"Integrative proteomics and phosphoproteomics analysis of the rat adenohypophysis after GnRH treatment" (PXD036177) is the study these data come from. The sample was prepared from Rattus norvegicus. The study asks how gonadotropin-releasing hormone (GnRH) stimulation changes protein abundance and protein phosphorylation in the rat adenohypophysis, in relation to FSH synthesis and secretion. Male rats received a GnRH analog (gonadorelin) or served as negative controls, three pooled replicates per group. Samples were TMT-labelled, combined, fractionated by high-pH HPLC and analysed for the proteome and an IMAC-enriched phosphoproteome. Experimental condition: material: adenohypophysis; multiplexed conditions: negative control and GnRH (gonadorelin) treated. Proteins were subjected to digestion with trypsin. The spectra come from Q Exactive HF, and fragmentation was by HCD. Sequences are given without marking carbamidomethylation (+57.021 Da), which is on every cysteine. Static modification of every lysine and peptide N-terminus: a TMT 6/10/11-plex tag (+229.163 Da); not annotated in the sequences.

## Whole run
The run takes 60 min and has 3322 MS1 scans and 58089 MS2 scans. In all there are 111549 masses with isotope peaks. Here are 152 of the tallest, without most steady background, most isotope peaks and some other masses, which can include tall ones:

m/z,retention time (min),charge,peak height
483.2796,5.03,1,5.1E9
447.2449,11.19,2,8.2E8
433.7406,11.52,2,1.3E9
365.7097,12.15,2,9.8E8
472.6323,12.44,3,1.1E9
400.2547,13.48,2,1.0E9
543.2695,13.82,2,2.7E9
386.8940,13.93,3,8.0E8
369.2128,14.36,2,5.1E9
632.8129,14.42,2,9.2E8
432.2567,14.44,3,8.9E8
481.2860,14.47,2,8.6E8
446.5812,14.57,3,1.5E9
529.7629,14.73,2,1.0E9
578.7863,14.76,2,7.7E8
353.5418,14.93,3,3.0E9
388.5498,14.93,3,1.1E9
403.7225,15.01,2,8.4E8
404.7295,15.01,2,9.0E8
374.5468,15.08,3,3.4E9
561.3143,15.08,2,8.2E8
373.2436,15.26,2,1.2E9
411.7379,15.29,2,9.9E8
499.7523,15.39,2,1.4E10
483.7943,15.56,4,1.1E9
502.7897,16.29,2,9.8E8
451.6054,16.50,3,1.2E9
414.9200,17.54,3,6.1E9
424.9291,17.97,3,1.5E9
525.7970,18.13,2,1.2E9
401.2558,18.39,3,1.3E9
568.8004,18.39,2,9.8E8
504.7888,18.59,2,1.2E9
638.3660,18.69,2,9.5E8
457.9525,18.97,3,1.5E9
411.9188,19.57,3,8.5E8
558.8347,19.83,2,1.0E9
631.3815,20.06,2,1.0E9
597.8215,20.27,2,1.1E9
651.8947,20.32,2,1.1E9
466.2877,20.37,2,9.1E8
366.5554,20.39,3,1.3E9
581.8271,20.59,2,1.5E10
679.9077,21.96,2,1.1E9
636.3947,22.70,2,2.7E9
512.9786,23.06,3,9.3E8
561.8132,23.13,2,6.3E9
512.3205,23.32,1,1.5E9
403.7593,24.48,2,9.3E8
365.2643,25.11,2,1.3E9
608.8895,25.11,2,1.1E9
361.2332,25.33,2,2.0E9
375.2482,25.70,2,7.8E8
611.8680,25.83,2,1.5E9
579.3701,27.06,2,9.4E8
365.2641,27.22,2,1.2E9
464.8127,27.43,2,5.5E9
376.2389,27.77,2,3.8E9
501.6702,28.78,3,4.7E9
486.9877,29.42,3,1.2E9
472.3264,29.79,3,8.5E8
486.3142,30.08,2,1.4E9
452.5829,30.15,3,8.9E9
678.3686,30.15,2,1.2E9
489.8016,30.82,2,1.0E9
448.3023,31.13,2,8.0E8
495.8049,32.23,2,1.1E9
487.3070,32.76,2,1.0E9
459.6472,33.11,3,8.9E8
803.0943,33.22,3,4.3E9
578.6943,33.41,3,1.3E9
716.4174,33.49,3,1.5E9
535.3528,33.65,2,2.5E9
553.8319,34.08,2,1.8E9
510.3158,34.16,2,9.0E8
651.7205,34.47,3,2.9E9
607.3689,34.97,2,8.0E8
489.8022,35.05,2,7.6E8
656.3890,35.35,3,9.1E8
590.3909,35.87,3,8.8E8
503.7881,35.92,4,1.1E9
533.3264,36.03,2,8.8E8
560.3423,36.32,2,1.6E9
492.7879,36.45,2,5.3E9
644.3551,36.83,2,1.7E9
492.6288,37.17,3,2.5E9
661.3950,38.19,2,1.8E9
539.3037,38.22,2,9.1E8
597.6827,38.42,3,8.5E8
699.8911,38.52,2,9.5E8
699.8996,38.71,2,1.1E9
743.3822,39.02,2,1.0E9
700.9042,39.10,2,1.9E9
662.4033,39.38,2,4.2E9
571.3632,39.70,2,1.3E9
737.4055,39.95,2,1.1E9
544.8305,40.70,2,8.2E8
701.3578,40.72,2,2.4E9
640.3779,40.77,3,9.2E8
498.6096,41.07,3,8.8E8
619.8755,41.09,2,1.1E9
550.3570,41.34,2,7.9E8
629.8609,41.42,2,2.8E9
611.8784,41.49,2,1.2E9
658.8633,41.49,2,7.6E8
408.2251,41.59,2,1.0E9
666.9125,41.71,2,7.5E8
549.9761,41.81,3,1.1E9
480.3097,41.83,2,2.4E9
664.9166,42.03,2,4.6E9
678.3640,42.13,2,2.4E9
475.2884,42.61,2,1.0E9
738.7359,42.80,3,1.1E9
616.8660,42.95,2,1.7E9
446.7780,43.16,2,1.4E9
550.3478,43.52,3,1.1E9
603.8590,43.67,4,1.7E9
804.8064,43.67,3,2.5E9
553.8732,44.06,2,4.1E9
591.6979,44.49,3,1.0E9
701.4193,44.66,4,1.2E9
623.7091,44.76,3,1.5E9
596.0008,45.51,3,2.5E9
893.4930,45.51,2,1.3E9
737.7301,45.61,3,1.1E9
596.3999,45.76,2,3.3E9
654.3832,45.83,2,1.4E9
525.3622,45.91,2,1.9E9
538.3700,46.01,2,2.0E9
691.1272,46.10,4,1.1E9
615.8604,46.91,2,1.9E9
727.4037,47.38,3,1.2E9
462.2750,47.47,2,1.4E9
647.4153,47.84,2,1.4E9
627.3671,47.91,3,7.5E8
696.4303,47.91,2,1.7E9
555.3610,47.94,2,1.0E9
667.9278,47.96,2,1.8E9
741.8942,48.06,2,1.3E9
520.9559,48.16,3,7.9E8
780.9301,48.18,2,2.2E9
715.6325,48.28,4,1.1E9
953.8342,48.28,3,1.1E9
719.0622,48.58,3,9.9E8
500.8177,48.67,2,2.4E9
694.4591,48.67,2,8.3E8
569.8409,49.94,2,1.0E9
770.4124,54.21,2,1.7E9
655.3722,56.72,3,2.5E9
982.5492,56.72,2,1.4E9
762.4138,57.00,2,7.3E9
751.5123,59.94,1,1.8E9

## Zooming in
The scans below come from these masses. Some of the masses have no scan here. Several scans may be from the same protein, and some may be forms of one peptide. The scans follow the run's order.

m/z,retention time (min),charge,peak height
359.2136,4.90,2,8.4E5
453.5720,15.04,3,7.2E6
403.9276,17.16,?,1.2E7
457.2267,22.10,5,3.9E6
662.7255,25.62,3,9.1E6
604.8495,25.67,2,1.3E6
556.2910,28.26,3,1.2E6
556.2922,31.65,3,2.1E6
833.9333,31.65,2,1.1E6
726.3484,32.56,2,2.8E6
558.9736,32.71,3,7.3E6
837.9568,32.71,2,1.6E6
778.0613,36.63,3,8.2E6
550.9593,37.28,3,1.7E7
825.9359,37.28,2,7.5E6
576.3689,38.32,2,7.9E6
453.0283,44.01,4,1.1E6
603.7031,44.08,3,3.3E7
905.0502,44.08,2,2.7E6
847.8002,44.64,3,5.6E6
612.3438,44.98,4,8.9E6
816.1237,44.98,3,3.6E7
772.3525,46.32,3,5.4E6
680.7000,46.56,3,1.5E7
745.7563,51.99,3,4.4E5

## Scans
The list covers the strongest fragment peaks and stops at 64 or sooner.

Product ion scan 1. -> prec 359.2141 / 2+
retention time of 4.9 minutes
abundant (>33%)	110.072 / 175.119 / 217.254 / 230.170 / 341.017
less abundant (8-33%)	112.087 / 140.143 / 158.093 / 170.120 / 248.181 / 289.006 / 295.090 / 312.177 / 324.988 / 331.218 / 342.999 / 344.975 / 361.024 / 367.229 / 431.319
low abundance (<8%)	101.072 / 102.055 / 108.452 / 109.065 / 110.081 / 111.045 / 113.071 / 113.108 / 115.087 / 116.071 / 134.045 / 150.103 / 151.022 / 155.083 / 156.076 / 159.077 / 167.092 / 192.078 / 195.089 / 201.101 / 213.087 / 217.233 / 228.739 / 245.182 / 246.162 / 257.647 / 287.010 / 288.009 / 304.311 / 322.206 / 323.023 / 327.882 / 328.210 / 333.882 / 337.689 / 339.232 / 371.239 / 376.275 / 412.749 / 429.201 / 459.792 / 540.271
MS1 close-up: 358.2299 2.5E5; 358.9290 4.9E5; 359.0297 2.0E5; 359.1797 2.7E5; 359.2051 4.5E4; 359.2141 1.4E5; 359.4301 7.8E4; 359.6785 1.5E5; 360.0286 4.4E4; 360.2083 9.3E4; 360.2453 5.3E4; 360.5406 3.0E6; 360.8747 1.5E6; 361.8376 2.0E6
Plausible peptides: not identified

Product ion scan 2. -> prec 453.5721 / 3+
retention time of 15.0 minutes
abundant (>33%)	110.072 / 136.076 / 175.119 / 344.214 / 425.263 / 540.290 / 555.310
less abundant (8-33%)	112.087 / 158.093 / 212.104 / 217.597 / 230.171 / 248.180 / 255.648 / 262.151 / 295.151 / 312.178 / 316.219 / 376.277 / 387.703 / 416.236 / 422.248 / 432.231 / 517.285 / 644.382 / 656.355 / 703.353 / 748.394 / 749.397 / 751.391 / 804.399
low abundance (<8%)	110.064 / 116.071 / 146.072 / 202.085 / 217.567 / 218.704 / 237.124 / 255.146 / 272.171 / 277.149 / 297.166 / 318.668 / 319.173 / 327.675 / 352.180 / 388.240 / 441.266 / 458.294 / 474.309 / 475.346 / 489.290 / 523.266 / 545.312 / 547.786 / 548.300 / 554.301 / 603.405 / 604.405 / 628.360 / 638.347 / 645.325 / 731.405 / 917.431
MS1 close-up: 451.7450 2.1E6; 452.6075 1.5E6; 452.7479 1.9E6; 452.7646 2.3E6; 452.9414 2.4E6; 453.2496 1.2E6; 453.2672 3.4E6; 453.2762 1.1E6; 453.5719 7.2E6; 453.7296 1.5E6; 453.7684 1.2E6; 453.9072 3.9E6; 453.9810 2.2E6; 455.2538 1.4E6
Plausible peptides:
- NPNTYDIHR, very high, 99%
From: General transcription factor II-I repeat domain-containing protein 1 (Gtf2ird1, A0A0G2K5X2)
Annotated peaks:
- Imm-H, 110.07
- Imm-R-NH3, 112.09
- Imm-Y, 136.08
- y1-NH3, 158.09
- y1, 175.12
- internal PN, 212.10
- intact tag, 230.17
- y2-NH3, 295.15
- y2, 312.18
- a1, 316.22
- b1, 344.21
- y5(2+), 352.18
- y3, 425.26
- b2, 441.27
- y4-NH3, 523.27
- y4, 540.29
- b3, 555.31
- a4, 628.36
- b4-H2O, 638.35
- b4, 656.36
- y5, 703.35
- y6, 804.40

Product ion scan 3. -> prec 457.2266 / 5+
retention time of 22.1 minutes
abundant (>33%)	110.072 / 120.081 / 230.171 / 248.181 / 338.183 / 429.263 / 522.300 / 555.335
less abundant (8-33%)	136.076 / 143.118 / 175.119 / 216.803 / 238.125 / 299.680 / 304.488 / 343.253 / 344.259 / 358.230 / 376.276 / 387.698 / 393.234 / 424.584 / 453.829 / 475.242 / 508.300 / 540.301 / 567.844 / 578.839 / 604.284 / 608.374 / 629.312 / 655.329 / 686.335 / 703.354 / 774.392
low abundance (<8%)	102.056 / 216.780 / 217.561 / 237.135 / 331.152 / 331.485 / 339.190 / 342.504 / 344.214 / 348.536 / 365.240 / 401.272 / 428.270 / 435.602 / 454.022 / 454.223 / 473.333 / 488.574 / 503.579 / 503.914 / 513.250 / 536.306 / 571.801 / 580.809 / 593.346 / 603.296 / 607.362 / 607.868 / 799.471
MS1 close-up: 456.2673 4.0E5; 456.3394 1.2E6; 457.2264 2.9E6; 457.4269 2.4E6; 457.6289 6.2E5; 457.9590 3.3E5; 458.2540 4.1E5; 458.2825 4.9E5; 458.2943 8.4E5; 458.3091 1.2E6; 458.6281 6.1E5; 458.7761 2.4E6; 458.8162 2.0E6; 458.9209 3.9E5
Plausible peptides: unknown

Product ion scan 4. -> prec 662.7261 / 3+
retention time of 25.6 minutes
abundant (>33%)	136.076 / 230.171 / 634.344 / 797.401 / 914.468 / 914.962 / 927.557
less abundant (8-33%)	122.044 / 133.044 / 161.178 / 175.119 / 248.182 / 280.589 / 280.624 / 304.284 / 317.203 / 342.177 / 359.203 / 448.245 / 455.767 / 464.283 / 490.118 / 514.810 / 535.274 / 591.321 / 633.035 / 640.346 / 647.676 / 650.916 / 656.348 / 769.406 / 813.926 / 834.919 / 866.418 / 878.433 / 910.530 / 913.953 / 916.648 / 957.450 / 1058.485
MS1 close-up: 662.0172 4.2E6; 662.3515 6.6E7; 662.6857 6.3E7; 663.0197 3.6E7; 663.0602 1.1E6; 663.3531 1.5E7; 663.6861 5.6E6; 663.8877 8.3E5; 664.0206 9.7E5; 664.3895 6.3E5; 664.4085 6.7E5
Plausible peptides: unassigned
Several fragments fit a peptide of similar m/z: SMSVYCTPNKPSR/3 at m/z 662.35, with y1 175.12, y3 359.20, b2 448.25, b3 535.27, b4 634.34, b5 797.40, y6 927.56, b7 1058.49

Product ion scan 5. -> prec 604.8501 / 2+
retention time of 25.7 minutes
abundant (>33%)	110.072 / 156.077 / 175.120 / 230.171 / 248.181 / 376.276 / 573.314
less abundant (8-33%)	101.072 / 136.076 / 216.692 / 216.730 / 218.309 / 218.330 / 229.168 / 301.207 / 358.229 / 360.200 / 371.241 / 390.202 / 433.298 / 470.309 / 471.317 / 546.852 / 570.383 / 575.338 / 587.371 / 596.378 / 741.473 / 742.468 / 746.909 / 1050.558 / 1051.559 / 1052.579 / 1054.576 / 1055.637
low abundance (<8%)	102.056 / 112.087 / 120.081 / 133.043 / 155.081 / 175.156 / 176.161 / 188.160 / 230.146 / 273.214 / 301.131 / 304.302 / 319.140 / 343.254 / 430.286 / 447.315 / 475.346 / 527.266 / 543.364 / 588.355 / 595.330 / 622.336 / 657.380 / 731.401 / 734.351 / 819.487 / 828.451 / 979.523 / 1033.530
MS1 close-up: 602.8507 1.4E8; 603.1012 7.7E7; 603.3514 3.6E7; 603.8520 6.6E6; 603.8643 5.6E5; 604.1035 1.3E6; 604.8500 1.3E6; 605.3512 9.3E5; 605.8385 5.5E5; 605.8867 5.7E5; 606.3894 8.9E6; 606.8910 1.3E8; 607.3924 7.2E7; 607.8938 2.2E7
Plausible peptides:
- CMAAAVK, high, 90%
From: 3-oxoacyl-[acyl-carrier-protein] synthase, mitochondrial (Oxsm, G3V6R7)
Annotated peaks:
- Imm-C(cam), 133.04
- intact tag, 230.17
- y1, 376.28
- b1, 390.20
- y2, 475.35
- b5, 734.35
- y6, 819.49

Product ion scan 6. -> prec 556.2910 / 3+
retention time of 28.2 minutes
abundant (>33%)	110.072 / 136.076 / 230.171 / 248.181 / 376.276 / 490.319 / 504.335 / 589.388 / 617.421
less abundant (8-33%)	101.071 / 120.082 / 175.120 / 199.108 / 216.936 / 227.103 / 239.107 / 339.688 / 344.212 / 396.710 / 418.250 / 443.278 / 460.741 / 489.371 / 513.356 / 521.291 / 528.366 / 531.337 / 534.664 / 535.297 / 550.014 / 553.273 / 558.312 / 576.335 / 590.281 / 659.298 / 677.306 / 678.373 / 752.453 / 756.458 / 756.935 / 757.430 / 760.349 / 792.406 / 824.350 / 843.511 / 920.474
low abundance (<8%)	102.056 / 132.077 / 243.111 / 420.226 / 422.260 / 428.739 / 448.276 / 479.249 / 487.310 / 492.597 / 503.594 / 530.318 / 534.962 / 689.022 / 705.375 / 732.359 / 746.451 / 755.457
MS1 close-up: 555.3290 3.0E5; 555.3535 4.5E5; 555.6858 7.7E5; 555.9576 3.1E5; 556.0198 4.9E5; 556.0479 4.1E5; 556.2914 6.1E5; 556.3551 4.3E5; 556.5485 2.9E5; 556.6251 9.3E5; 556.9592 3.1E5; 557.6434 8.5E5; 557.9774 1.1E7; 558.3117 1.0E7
Plausible peptides:
- NMDSM(+15.99)PELQK, very high, 99%
From: Regulator of nonsense transcripts 1 (Upf1, A0A0U1RS25)
Annotated peaks:
- Imm-Q, 101.07
- Imm-E, 102.06
- intact tag, 230.17
- b1, 344.21
- y1, 376.28
- y5(2+), 422.26
- y2-NH3, 487.31
- y2, 504.34
- b3, 590.28
- y3, 617.42
- b4-H2O, 659.30
- b4, 677.31
- y4, 746.45
- b5-CH4SO, 760.35
- b5, 824.35
- y5, 843.51

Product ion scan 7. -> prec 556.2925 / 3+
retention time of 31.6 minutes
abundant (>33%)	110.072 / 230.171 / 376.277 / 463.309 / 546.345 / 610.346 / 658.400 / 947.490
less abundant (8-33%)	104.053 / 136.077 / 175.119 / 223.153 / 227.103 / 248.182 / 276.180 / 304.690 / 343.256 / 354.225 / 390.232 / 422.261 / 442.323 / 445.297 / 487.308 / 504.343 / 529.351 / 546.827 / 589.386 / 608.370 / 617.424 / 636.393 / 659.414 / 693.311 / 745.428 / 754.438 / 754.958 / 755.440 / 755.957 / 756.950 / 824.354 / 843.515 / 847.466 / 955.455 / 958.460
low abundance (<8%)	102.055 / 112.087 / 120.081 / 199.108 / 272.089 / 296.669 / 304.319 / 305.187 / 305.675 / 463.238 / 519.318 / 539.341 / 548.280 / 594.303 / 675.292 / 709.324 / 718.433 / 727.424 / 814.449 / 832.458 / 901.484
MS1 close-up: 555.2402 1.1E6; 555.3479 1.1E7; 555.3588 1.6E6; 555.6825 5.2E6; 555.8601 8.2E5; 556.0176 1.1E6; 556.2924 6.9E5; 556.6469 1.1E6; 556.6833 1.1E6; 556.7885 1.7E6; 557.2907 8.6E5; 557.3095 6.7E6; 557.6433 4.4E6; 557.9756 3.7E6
The same precursor as scan 6, but 3 min later. A modification may sit on another residue here, which would move the fragments between the two sites. Recurring here: scan 6's b5, y1, y2, y3, y5 and y5(2+).
Plausible peptides:
- NM(+15.99)DSMPELQK, very high, 98%
From: Regulator of nonsense transcripts 1 (Upf1, A0A0U1RS25)
Annotated peaks:
- Imm-E, 102.06
- Imm-M, 104.05
- intact tag, 230.17
- y1, 376.28
- y5(2+), 422.26
- y2-NH3, 487.31
- y2, 504.34
- y3, 617.42
- b4-H2O, 675.29
- b4, 693.31
- b5, 824.35
- y5, 843.52

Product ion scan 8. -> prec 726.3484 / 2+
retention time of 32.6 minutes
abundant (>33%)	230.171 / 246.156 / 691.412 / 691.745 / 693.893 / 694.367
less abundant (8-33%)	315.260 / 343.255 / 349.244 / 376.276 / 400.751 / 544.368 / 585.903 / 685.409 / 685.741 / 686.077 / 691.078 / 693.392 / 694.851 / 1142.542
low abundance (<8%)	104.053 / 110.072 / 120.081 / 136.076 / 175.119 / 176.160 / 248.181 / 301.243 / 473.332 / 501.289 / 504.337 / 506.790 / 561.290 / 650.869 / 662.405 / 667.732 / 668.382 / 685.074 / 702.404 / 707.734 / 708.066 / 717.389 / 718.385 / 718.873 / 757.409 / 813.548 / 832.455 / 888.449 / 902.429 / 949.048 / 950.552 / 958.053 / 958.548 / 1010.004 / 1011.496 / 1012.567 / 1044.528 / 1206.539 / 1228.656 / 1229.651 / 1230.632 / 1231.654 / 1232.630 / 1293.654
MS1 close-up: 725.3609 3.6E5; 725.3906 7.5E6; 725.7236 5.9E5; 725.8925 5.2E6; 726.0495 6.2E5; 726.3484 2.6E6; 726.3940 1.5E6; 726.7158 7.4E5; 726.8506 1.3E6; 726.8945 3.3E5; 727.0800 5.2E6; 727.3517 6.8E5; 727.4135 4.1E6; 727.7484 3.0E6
Plausible peptides:
- FM(+15.99)TTAMYDAR, very low, 30%
- FMTTAM(+15.99)YDAR, very low, 30%
- anything else, low, 40%
Too few site-determining ions to place the modification firmly.
From: Regulator of nonsense transcripts 1 (Upf1, A0A0U1RS25), if the peptide is right
Annotated peaks, taking the likeliest candidate:
- Imm-M, 104.05
- Imm-F, 120.08
- Imm-Y, 136.08
- y1, 175.12
- intact tag, 230.17
- y2, 246.16
- a1, 349.24
- b8-CH4SO, 1142.54
- b8, 1206.54

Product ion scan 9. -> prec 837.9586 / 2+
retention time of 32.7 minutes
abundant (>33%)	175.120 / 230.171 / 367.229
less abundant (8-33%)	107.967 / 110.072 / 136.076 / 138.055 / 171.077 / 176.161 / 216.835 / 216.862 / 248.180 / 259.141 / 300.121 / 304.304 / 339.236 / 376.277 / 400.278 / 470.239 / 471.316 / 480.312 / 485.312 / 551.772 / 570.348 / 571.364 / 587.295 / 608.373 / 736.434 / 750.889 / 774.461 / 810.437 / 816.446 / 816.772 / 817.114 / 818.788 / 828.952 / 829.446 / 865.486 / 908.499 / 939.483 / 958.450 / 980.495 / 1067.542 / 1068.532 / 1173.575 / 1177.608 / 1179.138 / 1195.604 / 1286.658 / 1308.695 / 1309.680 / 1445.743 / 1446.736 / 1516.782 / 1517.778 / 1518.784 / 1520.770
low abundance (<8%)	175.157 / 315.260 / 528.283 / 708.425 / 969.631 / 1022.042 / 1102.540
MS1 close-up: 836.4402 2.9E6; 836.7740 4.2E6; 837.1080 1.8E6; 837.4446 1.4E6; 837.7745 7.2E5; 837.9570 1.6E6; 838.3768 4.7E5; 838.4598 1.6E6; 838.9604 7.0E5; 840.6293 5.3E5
Plausible peptides:
- HLQSDEYALLTR, very high, 99%
From: Synaptic vesicle glycoprotein 2C (Sv2c, Q9Z2I6)
Annotated peaks:
- Imm-H, 110.07
- Imm-Y, 136.08
- y1, 175.12
- intact tag, 230.17
- y2-NH3, 259.14
- a1, 339.24
- b1, 367.23
- b6(2+), 470.24
- b2, 480.31
- y4-NH3, 485.31
- b7(2+), 551.77
- b8(2+), 587.30
- b3, 608.37
- y6, 736.43
- b11(2+), 750.89
- b5, 810.44
- precursor-H2O(2+), 828.95
- precursor-NH3(2+), 829.45
- y7, 865.49
- b6, 939.48
- y8, 980.50
- y9, 1067.54
- b7, 1102.54
- b8, 1173.58
- y10-H2O, 1177.61
- y10, 1195.60
- b9, 1286.66
- y11, 1308.70

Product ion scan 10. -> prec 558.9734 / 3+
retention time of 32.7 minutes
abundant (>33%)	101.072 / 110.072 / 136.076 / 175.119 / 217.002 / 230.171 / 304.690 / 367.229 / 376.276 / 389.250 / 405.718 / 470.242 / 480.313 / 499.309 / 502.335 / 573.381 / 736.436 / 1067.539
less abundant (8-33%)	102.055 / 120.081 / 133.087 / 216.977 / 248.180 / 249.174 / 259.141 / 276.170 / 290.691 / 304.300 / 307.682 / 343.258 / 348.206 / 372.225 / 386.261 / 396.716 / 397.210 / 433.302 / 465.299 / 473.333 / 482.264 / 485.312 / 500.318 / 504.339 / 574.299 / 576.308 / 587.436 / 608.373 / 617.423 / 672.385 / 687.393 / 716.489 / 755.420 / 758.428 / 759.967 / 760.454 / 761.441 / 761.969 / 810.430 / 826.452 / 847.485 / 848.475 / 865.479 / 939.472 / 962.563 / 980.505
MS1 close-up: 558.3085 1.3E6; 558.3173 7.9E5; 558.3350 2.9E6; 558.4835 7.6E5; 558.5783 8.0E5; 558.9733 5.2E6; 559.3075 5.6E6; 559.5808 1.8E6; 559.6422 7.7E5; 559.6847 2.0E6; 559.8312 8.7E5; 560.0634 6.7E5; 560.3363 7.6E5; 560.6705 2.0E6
Same neutral mass as scan 9, in a different charge state and at about the same time. The peaks in common include scan 9's b5, b6, b6(2+), y1, y6, y7, y8 and y9.
Plausible peptides:
- HLQSDEYALLTR, very high, 99%
From: Synaptic vesicle glycoprotein 2C (Sv2c, Q9Z2I6)
Annotated peaks:
- Imm-Q, 101.07
- Imm-E, 102.06
- Imm-H, 110.07
- Imm-Y, 136.08
- y1, 175.12
- intact tag, 230.17
- y2-NH3, 259.14
- y2, 276.17
- b3(2+), 304.69
- b4(2+), 348.21
- b1, 367.23
- y3-NH3, 372.23
- y3, 389.25
- b5-H2O(2+), 396.72
- b5-NH3(2+), 397.21
- b5(2+), 405.72
- b6(2+), 470.24
- b2, 480.31
- y4-NH3, 485.31
- y4, 502.34
- b3, 608.37
- y6, 736.44
- b5, 810.43
- y7, 865.48
- b6, 939.47
- y8, 980.51
- y9, 1067.54

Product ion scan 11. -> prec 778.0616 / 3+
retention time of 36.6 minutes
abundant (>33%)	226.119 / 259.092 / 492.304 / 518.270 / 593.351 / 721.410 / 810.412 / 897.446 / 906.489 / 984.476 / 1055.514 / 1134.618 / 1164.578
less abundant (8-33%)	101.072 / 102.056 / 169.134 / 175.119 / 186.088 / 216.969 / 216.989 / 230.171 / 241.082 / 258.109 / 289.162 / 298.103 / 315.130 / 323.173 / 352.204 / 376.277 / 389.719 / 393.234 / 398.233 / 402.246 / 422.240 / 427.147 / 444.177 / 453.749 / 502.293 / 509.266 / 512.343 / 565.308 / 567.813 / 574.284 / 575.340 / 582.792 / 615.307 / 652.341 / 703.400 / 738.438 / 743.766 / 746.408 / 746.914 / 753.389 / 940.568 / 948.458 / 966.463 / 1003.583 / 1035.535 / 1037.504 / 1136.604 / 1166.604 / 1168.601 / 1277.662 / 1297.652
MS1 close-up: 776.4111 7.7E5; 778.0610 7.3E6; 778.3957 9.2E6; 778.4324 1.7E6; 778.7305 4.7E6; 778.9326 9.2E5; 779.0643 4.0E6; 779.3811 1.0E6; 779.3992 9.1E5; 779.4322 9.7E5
Plausible peptides:
- YVTQGQEEIASSGTSYLNR, very high, 99%
From: Regulator of nonsense transcripts 1 (Upf1, A0A0U1RS25)
Annotated peaks:
- Imm-Q, 101.07
- Imm-E, 102.06
- y1, 175.12
- internal QG, 186.09
- intact tag, 230.17
- internal EE-H2O, 241.08
- internal QE, 258.11
- internal EE, 259.09
- y2, 289.16
- internal GQE, 315.13
- b1, 393.23
- y3, 402.25
- internal GQEE, 444.18
- b2, 492.30
- y4, 565.31
- b3-H2O, 575.34
- b3, 593.35
- y5, 652.34
- b4-H2O, 703.40
- b4, 721.41
- y6, 753.39
- y7, 810.41
- y8, 897.45
- b6, 906.49
- y9-H2O, 966.46
- y9, 984.48
- b7, 1035.54
- y10-H2O, 1037.50
- y10, 1055.51
- b8, 1164.58
- y11, 1168.60
- b9, 1277.66
- y12, 1297.65

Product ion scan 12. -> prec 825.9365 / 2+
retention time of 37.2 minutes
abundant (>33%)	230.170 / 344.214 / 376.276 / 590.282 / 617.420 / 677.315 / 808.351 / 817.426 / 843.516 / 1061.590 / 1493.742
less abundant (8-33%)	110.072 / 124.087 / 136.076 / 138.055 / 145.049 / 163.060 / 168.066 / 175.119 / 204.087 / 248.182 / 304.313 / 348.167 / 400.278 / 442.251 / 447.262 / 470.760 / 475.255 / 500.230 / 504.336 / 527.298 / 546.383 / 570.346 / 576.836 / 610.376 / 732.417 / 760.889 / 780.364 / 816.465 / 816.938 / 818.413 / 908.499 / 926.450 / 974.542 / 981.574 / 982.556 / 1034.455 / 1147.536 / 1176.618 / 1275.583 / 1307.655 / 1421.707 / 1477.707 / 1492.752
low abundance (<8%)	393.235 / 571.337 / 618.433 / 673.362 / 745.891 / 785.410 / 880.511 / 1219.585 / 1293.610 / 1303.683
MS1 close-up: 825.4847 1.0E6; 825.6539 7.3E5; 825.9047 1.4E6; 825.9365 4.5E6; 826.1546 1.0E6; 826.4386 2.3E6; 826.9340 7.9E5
Against scan 6, the neutral mass is about 15.99 Da lighter. Shared peaks include scan 6's b1, b3, b4, y1, y2, y3 and y5. Moved by the same mass: that scan's b5 to 808.35.
Plausible peptides:
- NMDSMPELQK, very high, 99%
From: Regulator of nonsense transcripts 1 (Upf1, A0A0U1RS25)
Annotated peaks:
- intact tag, 230.17
- b1, 344.21
- y1, 376.28
- a2, 447.26
- b2, 475.26
- y2, 504.34
- b3, 590.28
- y3, 617.42
- b4, 677.32
- a5, 780.36
- b5, 808.35
- precursor-H2O(2+), 816.94
- precursor-NH3(2+), 817.43
- y5, 843.52
- b7, 1034.46
- y7, 1061.59
- b8, 1147.54
- y8, 1176.62
- y9, 1307.66

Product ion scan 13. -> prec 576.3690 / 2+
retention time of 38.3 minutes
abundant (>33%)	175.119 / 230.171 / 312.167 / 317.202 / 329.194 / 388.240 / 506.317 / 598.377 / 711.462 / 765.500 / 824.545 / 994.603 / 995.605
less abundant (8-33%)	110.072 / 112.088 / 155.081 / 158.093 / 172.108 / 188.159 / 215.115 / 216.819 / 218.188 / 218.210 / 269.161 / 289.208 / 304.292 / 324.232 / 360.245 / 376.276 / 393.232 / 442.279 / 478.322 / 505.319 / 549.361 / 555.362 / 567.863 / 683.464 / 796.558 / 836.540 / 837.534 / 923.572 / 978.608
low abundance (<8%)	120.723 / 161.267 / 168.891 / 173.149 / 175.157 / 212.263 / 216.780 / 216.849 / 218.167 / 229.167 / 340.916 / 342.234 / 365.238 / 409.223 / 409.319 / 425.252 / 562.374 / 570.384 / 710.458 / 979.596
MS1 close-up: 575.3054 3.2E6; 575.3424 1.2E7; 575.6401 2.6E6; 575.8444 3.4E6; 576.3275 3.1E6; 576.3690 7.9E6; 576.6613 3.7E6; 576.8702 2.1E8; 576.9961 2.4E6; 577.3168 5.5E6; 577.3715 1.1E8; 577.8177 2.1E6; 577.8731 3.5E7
Plausible peptides: unknown
Several fragments fit a peptide of similar m/z: SAPLLLPGR/2 at m/z 576.87, with y1 175.12, y3 329.19, b2 388.24, y4 442.28, y5 555.36, b4 598.38, b5 711.46, y7 765.50, b6 824.55, y8 836.54

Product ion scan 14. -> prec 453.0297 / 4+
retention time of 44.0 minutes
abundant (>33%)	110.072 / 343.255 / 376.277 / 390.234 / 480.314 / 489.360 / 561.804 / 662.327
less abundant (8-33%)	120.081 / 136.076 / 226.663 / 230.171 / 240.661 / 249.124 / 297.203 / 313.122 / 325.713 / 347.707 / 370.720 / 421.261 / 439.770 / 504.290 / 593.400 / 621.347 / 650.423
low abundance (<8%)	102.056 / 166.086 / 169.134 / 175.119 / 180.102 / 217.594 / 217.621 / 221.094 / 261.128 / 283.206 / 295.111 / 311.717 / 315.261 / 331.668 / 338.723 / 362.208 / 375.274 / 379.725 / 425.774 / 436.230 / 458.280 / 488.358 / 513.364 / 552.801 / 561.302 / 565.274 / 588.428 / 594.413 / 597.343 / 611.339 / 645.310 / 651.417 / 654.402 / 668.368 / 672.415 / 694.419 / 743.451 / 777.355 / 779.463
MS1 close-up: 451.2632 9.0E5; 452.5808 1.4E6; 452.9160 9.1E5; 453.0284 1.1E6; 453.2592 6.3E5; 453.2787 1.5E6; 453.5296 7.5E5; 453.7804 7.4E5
Plausible peptides:
- LLGHEVEDVVIK, very high, 99%
From: Regulator of nonsense transcripts 1 (Upf1, A0A0U1RS25)
Annotated peaks:
- Imm-E, 102.06
- Imm-H, 110.07
- intact tag, 230.17
- a1, 315.26
- b4(2+), 325.71
- b1, 343.26
- y1, 376.28
- b5(2+), 390.23
- b6(2+), 439.77
- y2, 489.36
- b7(2+), 504.29
- b3, 513.36
- b8-H2O(2+), 552.80
- b8(2+), 561.80
- y3, 588.43
- b9(2+), 611.34
- b4, 650.42
- b5, 779.46
Probably co-isolated: LHVDPENFR/3 at m/z 452.58, with y1 175.12, y3 436.23, b2 480.31, y4 565.27, y5 662.33, y6 777.36

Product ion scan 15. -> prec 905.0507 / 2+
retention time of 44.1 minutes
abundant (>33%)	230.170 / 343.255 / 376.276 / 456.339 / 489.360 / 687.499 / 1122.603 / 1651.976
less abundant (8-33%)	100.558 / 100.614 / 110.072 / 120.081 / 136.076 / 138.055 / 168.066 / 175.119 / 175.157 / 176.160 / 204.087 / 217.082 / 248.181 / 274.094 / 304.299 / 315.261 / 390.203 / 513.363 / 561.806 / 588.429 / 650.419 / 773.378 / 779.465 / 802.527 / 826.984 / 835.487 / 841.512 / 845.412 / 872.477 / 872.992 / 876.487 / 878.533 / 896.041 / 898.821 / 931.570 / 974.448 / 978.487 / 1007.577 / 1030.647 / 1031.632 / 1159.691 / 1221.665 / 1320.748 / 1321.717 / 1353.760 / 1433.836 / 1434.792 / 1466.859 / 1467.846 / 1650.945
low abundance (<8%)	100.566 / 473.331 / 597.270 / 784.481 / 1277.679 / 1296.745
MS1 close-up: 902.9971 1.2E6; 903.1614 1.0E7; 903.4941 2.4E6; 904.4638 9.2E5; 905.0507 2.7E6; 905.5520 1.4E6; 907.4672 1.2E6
Same neutral mass as scan 14, at another charge and at about the same time. The peaks in common include scan 14's b1, b3, b4, b5, b8(2+), y1, y2 and y3.
Plausible peptides:
- LLGHEVEDVVIK, very high, 99%
From: Regulator of nonsense transcripts 1 (Upf1, A0A0U1RS25)
Annotated peaks:
- Imm-H, 110.07
- intact tag, 230.17
- a1, 315.26
- b1, 343.26
- y1, 376.28
- b2, 456.34
- y2, 489.36
- b3, 513.36
- b8(2+), 561.81
- y3, 588.43
- b4, 650.42
- y4, 687.50
- b5, 779.47
- y5, 802.53
- b6, 878.53
- precursor-H2O(2+), 896.04
- y6, 931.57
- b7, 1007.58
- y7, 1030.65
- b8, 1122.60
- y8, 1159.69
- b9, 1221.67
- y9, 1296.75
- b10, 1320.75
- y10, 1353.76
- b11, 1433.84
- y11, 1466.86

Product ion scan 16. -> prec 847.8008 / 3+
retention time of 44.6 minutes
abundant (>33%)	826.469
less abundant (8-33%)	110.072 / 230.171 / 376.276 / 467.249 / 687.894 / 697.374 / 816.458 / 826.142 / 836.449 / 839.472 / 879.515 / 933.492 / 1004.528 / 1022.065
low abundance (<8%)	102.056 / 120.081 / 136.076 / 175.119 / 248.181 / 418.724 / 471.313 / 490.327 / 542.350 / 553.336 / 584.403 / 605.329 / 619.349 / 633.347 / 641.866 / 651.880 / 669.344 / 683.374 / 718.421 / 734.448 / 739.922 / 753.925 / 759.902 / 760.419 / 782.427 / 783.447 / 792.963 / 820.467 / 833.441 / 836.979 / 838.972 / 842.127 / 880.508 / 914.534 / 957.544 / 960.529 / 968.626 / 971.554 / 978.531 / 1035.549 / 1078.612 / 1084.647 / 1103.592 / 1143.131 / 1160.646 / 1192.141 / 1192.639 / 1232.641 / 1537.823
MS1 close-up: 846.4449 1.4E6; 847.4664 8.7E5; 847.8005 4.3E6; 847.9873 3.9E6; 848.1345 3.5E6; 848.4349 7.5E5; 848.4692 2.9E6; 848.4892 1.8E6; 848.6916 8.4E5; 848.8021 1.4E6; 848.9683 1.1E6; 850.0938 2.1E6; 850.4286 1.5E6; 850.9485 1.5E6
Plausible peptides:
- QLILVGDHCQLGPVVM(+15.99)CK, very high, 99%
From: Regulator of nonsense transcripts 1 (Upf1, A0A0U1RS25)
Annotated peaks:
- Imm-H, 110.07
- intact tag, 230.17
- y1, 376.28
- b2, 471.31
- b8(2+), 553.34
- b3, 584.40
- b9(2+), 633.35
- b10(2+), 697.37
- b11(2+), 753.93
- b12(2+), 782.43
- precursor-CH4SO(3+), 826.47
- precursor-NH3(3+), 842.13
- b14(2+), 880.51
- y6-CH4SO, 914.53
- y7-CH4SO, 971.55
- y6, 978.53
- y7, 1035.55

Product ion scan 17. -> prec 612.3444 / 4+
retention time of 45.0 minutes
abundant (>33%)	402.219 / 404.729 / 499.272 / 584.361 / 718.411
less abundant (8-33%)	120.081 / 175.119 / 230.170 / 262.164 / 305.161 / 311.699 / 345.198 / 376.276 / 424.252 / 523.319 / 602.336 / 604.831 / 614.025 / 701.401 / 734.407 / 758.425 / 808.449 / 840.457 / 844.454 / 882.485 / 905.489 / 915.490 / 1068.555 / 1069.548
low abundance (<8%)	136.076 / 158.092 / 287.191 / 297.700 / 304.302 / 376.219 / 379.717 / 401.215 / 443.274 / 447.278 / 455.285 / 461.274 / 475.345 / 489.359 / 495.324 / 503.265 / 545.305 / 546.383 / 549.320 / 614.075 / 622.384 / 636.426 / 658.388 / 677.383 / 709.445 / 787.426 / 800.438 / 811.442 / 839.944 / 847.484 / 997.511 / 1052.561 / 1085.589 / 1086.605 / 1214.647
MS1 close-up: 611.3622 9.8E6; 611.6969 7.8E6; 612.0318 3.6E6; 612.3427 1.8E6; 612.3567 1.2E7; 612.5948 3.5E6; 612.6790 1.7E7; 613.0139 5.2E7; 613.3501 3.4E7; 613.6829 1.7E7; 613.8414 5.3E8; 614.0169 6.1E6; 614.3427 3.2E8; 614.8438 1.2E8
Plausible peptides:
- FTAQGLPDLNHSQVYAVK, high, 90%
From: Regulator of nonsense transcripts 1 (Upf1, A0A0U1RS25)
Annotated peaks:
- Imm-F, 120.08
- Imm-Y, 136.08
- intact tag, 230.17
- y1, 376.28
- y2, 475.35
- y3, 546.38
- b3, 549.32
- b4, 677.38
- y4, 709.45
- b5, 734.41
- y12(2+), 800.44
- b6, 847.48

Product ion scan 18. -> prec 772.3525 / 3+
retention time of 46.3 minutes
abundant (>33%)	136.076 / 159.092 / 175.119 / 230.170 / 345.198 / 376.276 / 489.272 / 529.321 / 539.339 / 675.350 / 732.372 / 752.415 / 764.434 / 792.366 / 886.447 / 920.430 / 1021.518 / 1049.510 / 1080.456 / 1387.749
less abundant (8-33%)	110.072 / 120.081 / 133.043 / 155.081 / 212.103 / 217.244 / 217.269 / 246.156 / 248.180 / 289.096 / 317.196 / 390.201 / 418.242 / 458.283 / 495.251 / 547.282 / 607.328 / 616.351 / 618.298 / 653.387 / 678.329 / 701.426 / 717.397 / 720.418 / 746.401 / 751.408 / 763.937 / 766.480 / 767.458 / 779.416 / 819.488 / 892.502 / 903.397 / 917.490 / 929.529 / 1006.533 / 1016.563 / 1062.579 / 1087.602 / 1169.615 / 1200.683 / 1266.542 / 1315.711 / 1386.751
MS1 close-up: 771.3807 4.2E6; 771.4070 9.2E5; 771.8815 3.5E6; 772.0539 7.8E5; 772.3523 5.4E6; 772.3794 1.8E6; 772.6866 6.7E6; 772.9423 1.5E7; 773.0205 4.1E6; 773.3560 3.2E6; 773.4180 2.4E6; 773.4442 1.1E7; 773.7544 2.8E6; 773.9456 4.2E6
Plausible peptides:
- CVWGPGYWCQNMETAAR, very high, 99%
From: Prosaposin (Psap, A0ABZ3NN69)
Annotated peaks:
- Imm-C(cam), 133.04
- Imm-Y, 136.08
- internal GP, 155.08
- Imm-W, 159.09
- y1, 175.12
- internal GPG, 212.10
- intact tag, 230.17
- y2, 246.16
- internal CQ, 289.10
- y3, 317.20
- b1, 390.20
- y4, 418.24
- b2, 489.27
- y5, 547.28
- b3, 675.35
- y6, 678.33
- b4, 732.37
- y7, 792.37
- b6, 886.45
- y8-NH3, 903.40
- y8, 920.43
- a7, 1021.52
- b7, 1049.51
- y9, 1080.46
- y10, 1266.54
Probably co-isolated: DLASYLNYK/2 at m/z 772.94, with y1 376.28, b2 458.28, b3 529.32, y2 539.34, b4 616.35, y3 653.39, b5 779.42, b6 892.50, y5 929.53, y6 1016.56, y7 1087.60, y8 1200.68

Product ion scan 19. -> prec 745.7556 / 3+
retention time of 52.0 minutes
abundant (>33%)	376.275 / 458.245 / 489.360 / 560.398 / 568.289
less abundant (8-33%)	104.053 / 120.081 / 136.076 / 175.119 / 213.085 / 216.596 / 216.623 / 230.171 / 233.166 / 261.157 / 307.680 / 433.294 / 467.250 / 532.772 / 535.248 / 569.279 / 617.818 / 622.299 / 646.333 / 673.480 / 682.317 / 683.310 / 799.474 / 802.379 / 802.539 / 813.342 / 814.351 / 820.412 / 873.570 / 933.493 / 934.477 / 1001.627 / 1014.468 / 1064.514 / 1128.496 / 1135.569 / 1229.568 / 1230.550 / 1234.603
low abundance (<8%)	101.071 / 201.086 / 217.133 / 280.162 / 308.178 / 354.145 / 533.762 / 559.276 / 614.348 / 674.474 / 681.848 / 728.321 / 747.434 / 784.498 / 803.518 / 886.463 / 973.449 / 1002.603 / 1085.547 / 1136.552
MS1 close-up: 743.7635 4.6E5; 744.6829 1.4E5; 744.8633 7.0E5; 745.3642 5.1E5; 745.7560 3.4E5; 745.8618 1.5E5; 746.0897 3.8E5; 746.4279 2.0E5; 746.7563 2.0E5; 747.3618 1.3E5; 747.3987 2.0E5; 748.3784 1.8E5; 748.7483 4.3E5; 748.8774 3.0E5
Plausible peptides:
- SMSSPTIMAVGAAELALK, very high, 99%
From: 3-oxoacyl-[acyl-carrier-protein] synthase, mitochondrial (Oxsm, G3V6R7)
Annotated peaks:
- Imm-M, 104.05
- intact tag, 230.17
- y1, 376.28
- y2, 489.36
- y3, 560.40
- b4, 622.30
- y4, 673.48
- y5-H2O, 784.50
- y5, 802.54
- b6, 820.41
- y6, 873.57
- b7, 933.49
- y8, 1001.63
- b8, 1064.51
- b9, 1135.57

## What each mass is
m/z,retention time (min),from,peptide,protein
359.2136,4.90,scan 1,not assigned,-
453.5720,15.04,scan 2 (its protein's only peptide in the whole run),NPNTYDIHR,Gtf2ird1 (rests on one peptide)
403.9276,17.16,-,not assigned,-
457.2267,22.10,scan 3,not assigned,-
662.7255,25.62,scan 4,not assigned,-
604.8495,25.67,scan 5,CMAAAVK,Oxsm
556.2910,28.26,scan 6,NMDSM(+15.99)PELQK,Upf1
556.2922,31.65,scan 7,NM(+15.99)DSMPELQK,Upf1
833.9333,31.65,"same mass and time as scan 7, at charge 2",NM(+15.99)DSMPELQK,Upf1
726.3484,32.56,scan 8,FM(+15.99)TTAMYDAR (only a guess),"Upf1, if the peptide is right"
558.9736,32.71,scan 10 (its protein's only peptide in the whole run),HLQSDEYALLTR,Sv2c (rests on one peptide)
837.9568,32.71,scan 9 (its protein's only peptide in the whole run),HLQSDEYALLTR,Sv2c (rests on one peptide)
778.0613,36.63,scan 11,YVTQGQEEIASSGTSYLNR,Upf1
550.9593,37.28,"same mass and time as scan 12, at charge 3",NMDSMPELQK,Upf1
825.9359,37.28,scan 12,NMDSMPELQK,Upf1
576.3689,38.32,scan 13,not assigned,-
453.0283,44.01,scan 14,LLGHEVEDVVIK,Upf1
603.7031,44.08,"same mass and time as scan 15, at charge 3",LLGHEVEDVVIK,Upf1
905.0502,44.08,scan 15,LLGHEVEDVVIK,Upf1
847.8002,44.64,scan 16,QLILVGDHCQLGPVVM(+15.99)CK,Upf1
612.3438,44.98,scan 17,FTAQGLPDLNHSQVYAVK,Upf1
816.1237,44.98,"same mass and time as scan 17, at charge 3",FTAQGLPDLNHSQVYAVK,Upf1
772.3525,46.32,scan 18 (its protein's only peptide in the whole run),CVWGPGYWCQNMETAAR,Psap (rests on one peptide)
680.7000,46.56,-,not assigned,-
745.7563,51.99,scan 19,SMSSPTIMAVGAAELALK,Oxsm

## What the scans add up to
- Scans 5 and 19: 2 peptides of 3-oxoacyl-[acyl-carrier-protein] synthase, mitochondrial (Oxsm, G3V6R7). These scans cover residues 111-128 and 324-330 of its 456 residues.
- Scans 6, 7, 11, 12, 14, 15, 16 and 17: 5 peptides of Regulator of nonsense transcripts 1 (Upf1, A0A0U1RS25). These scans cover residues 451-462, 469-486, 573-582, 662-679 and 755-773 of its 1124 residues. Scan 8 may belong here too.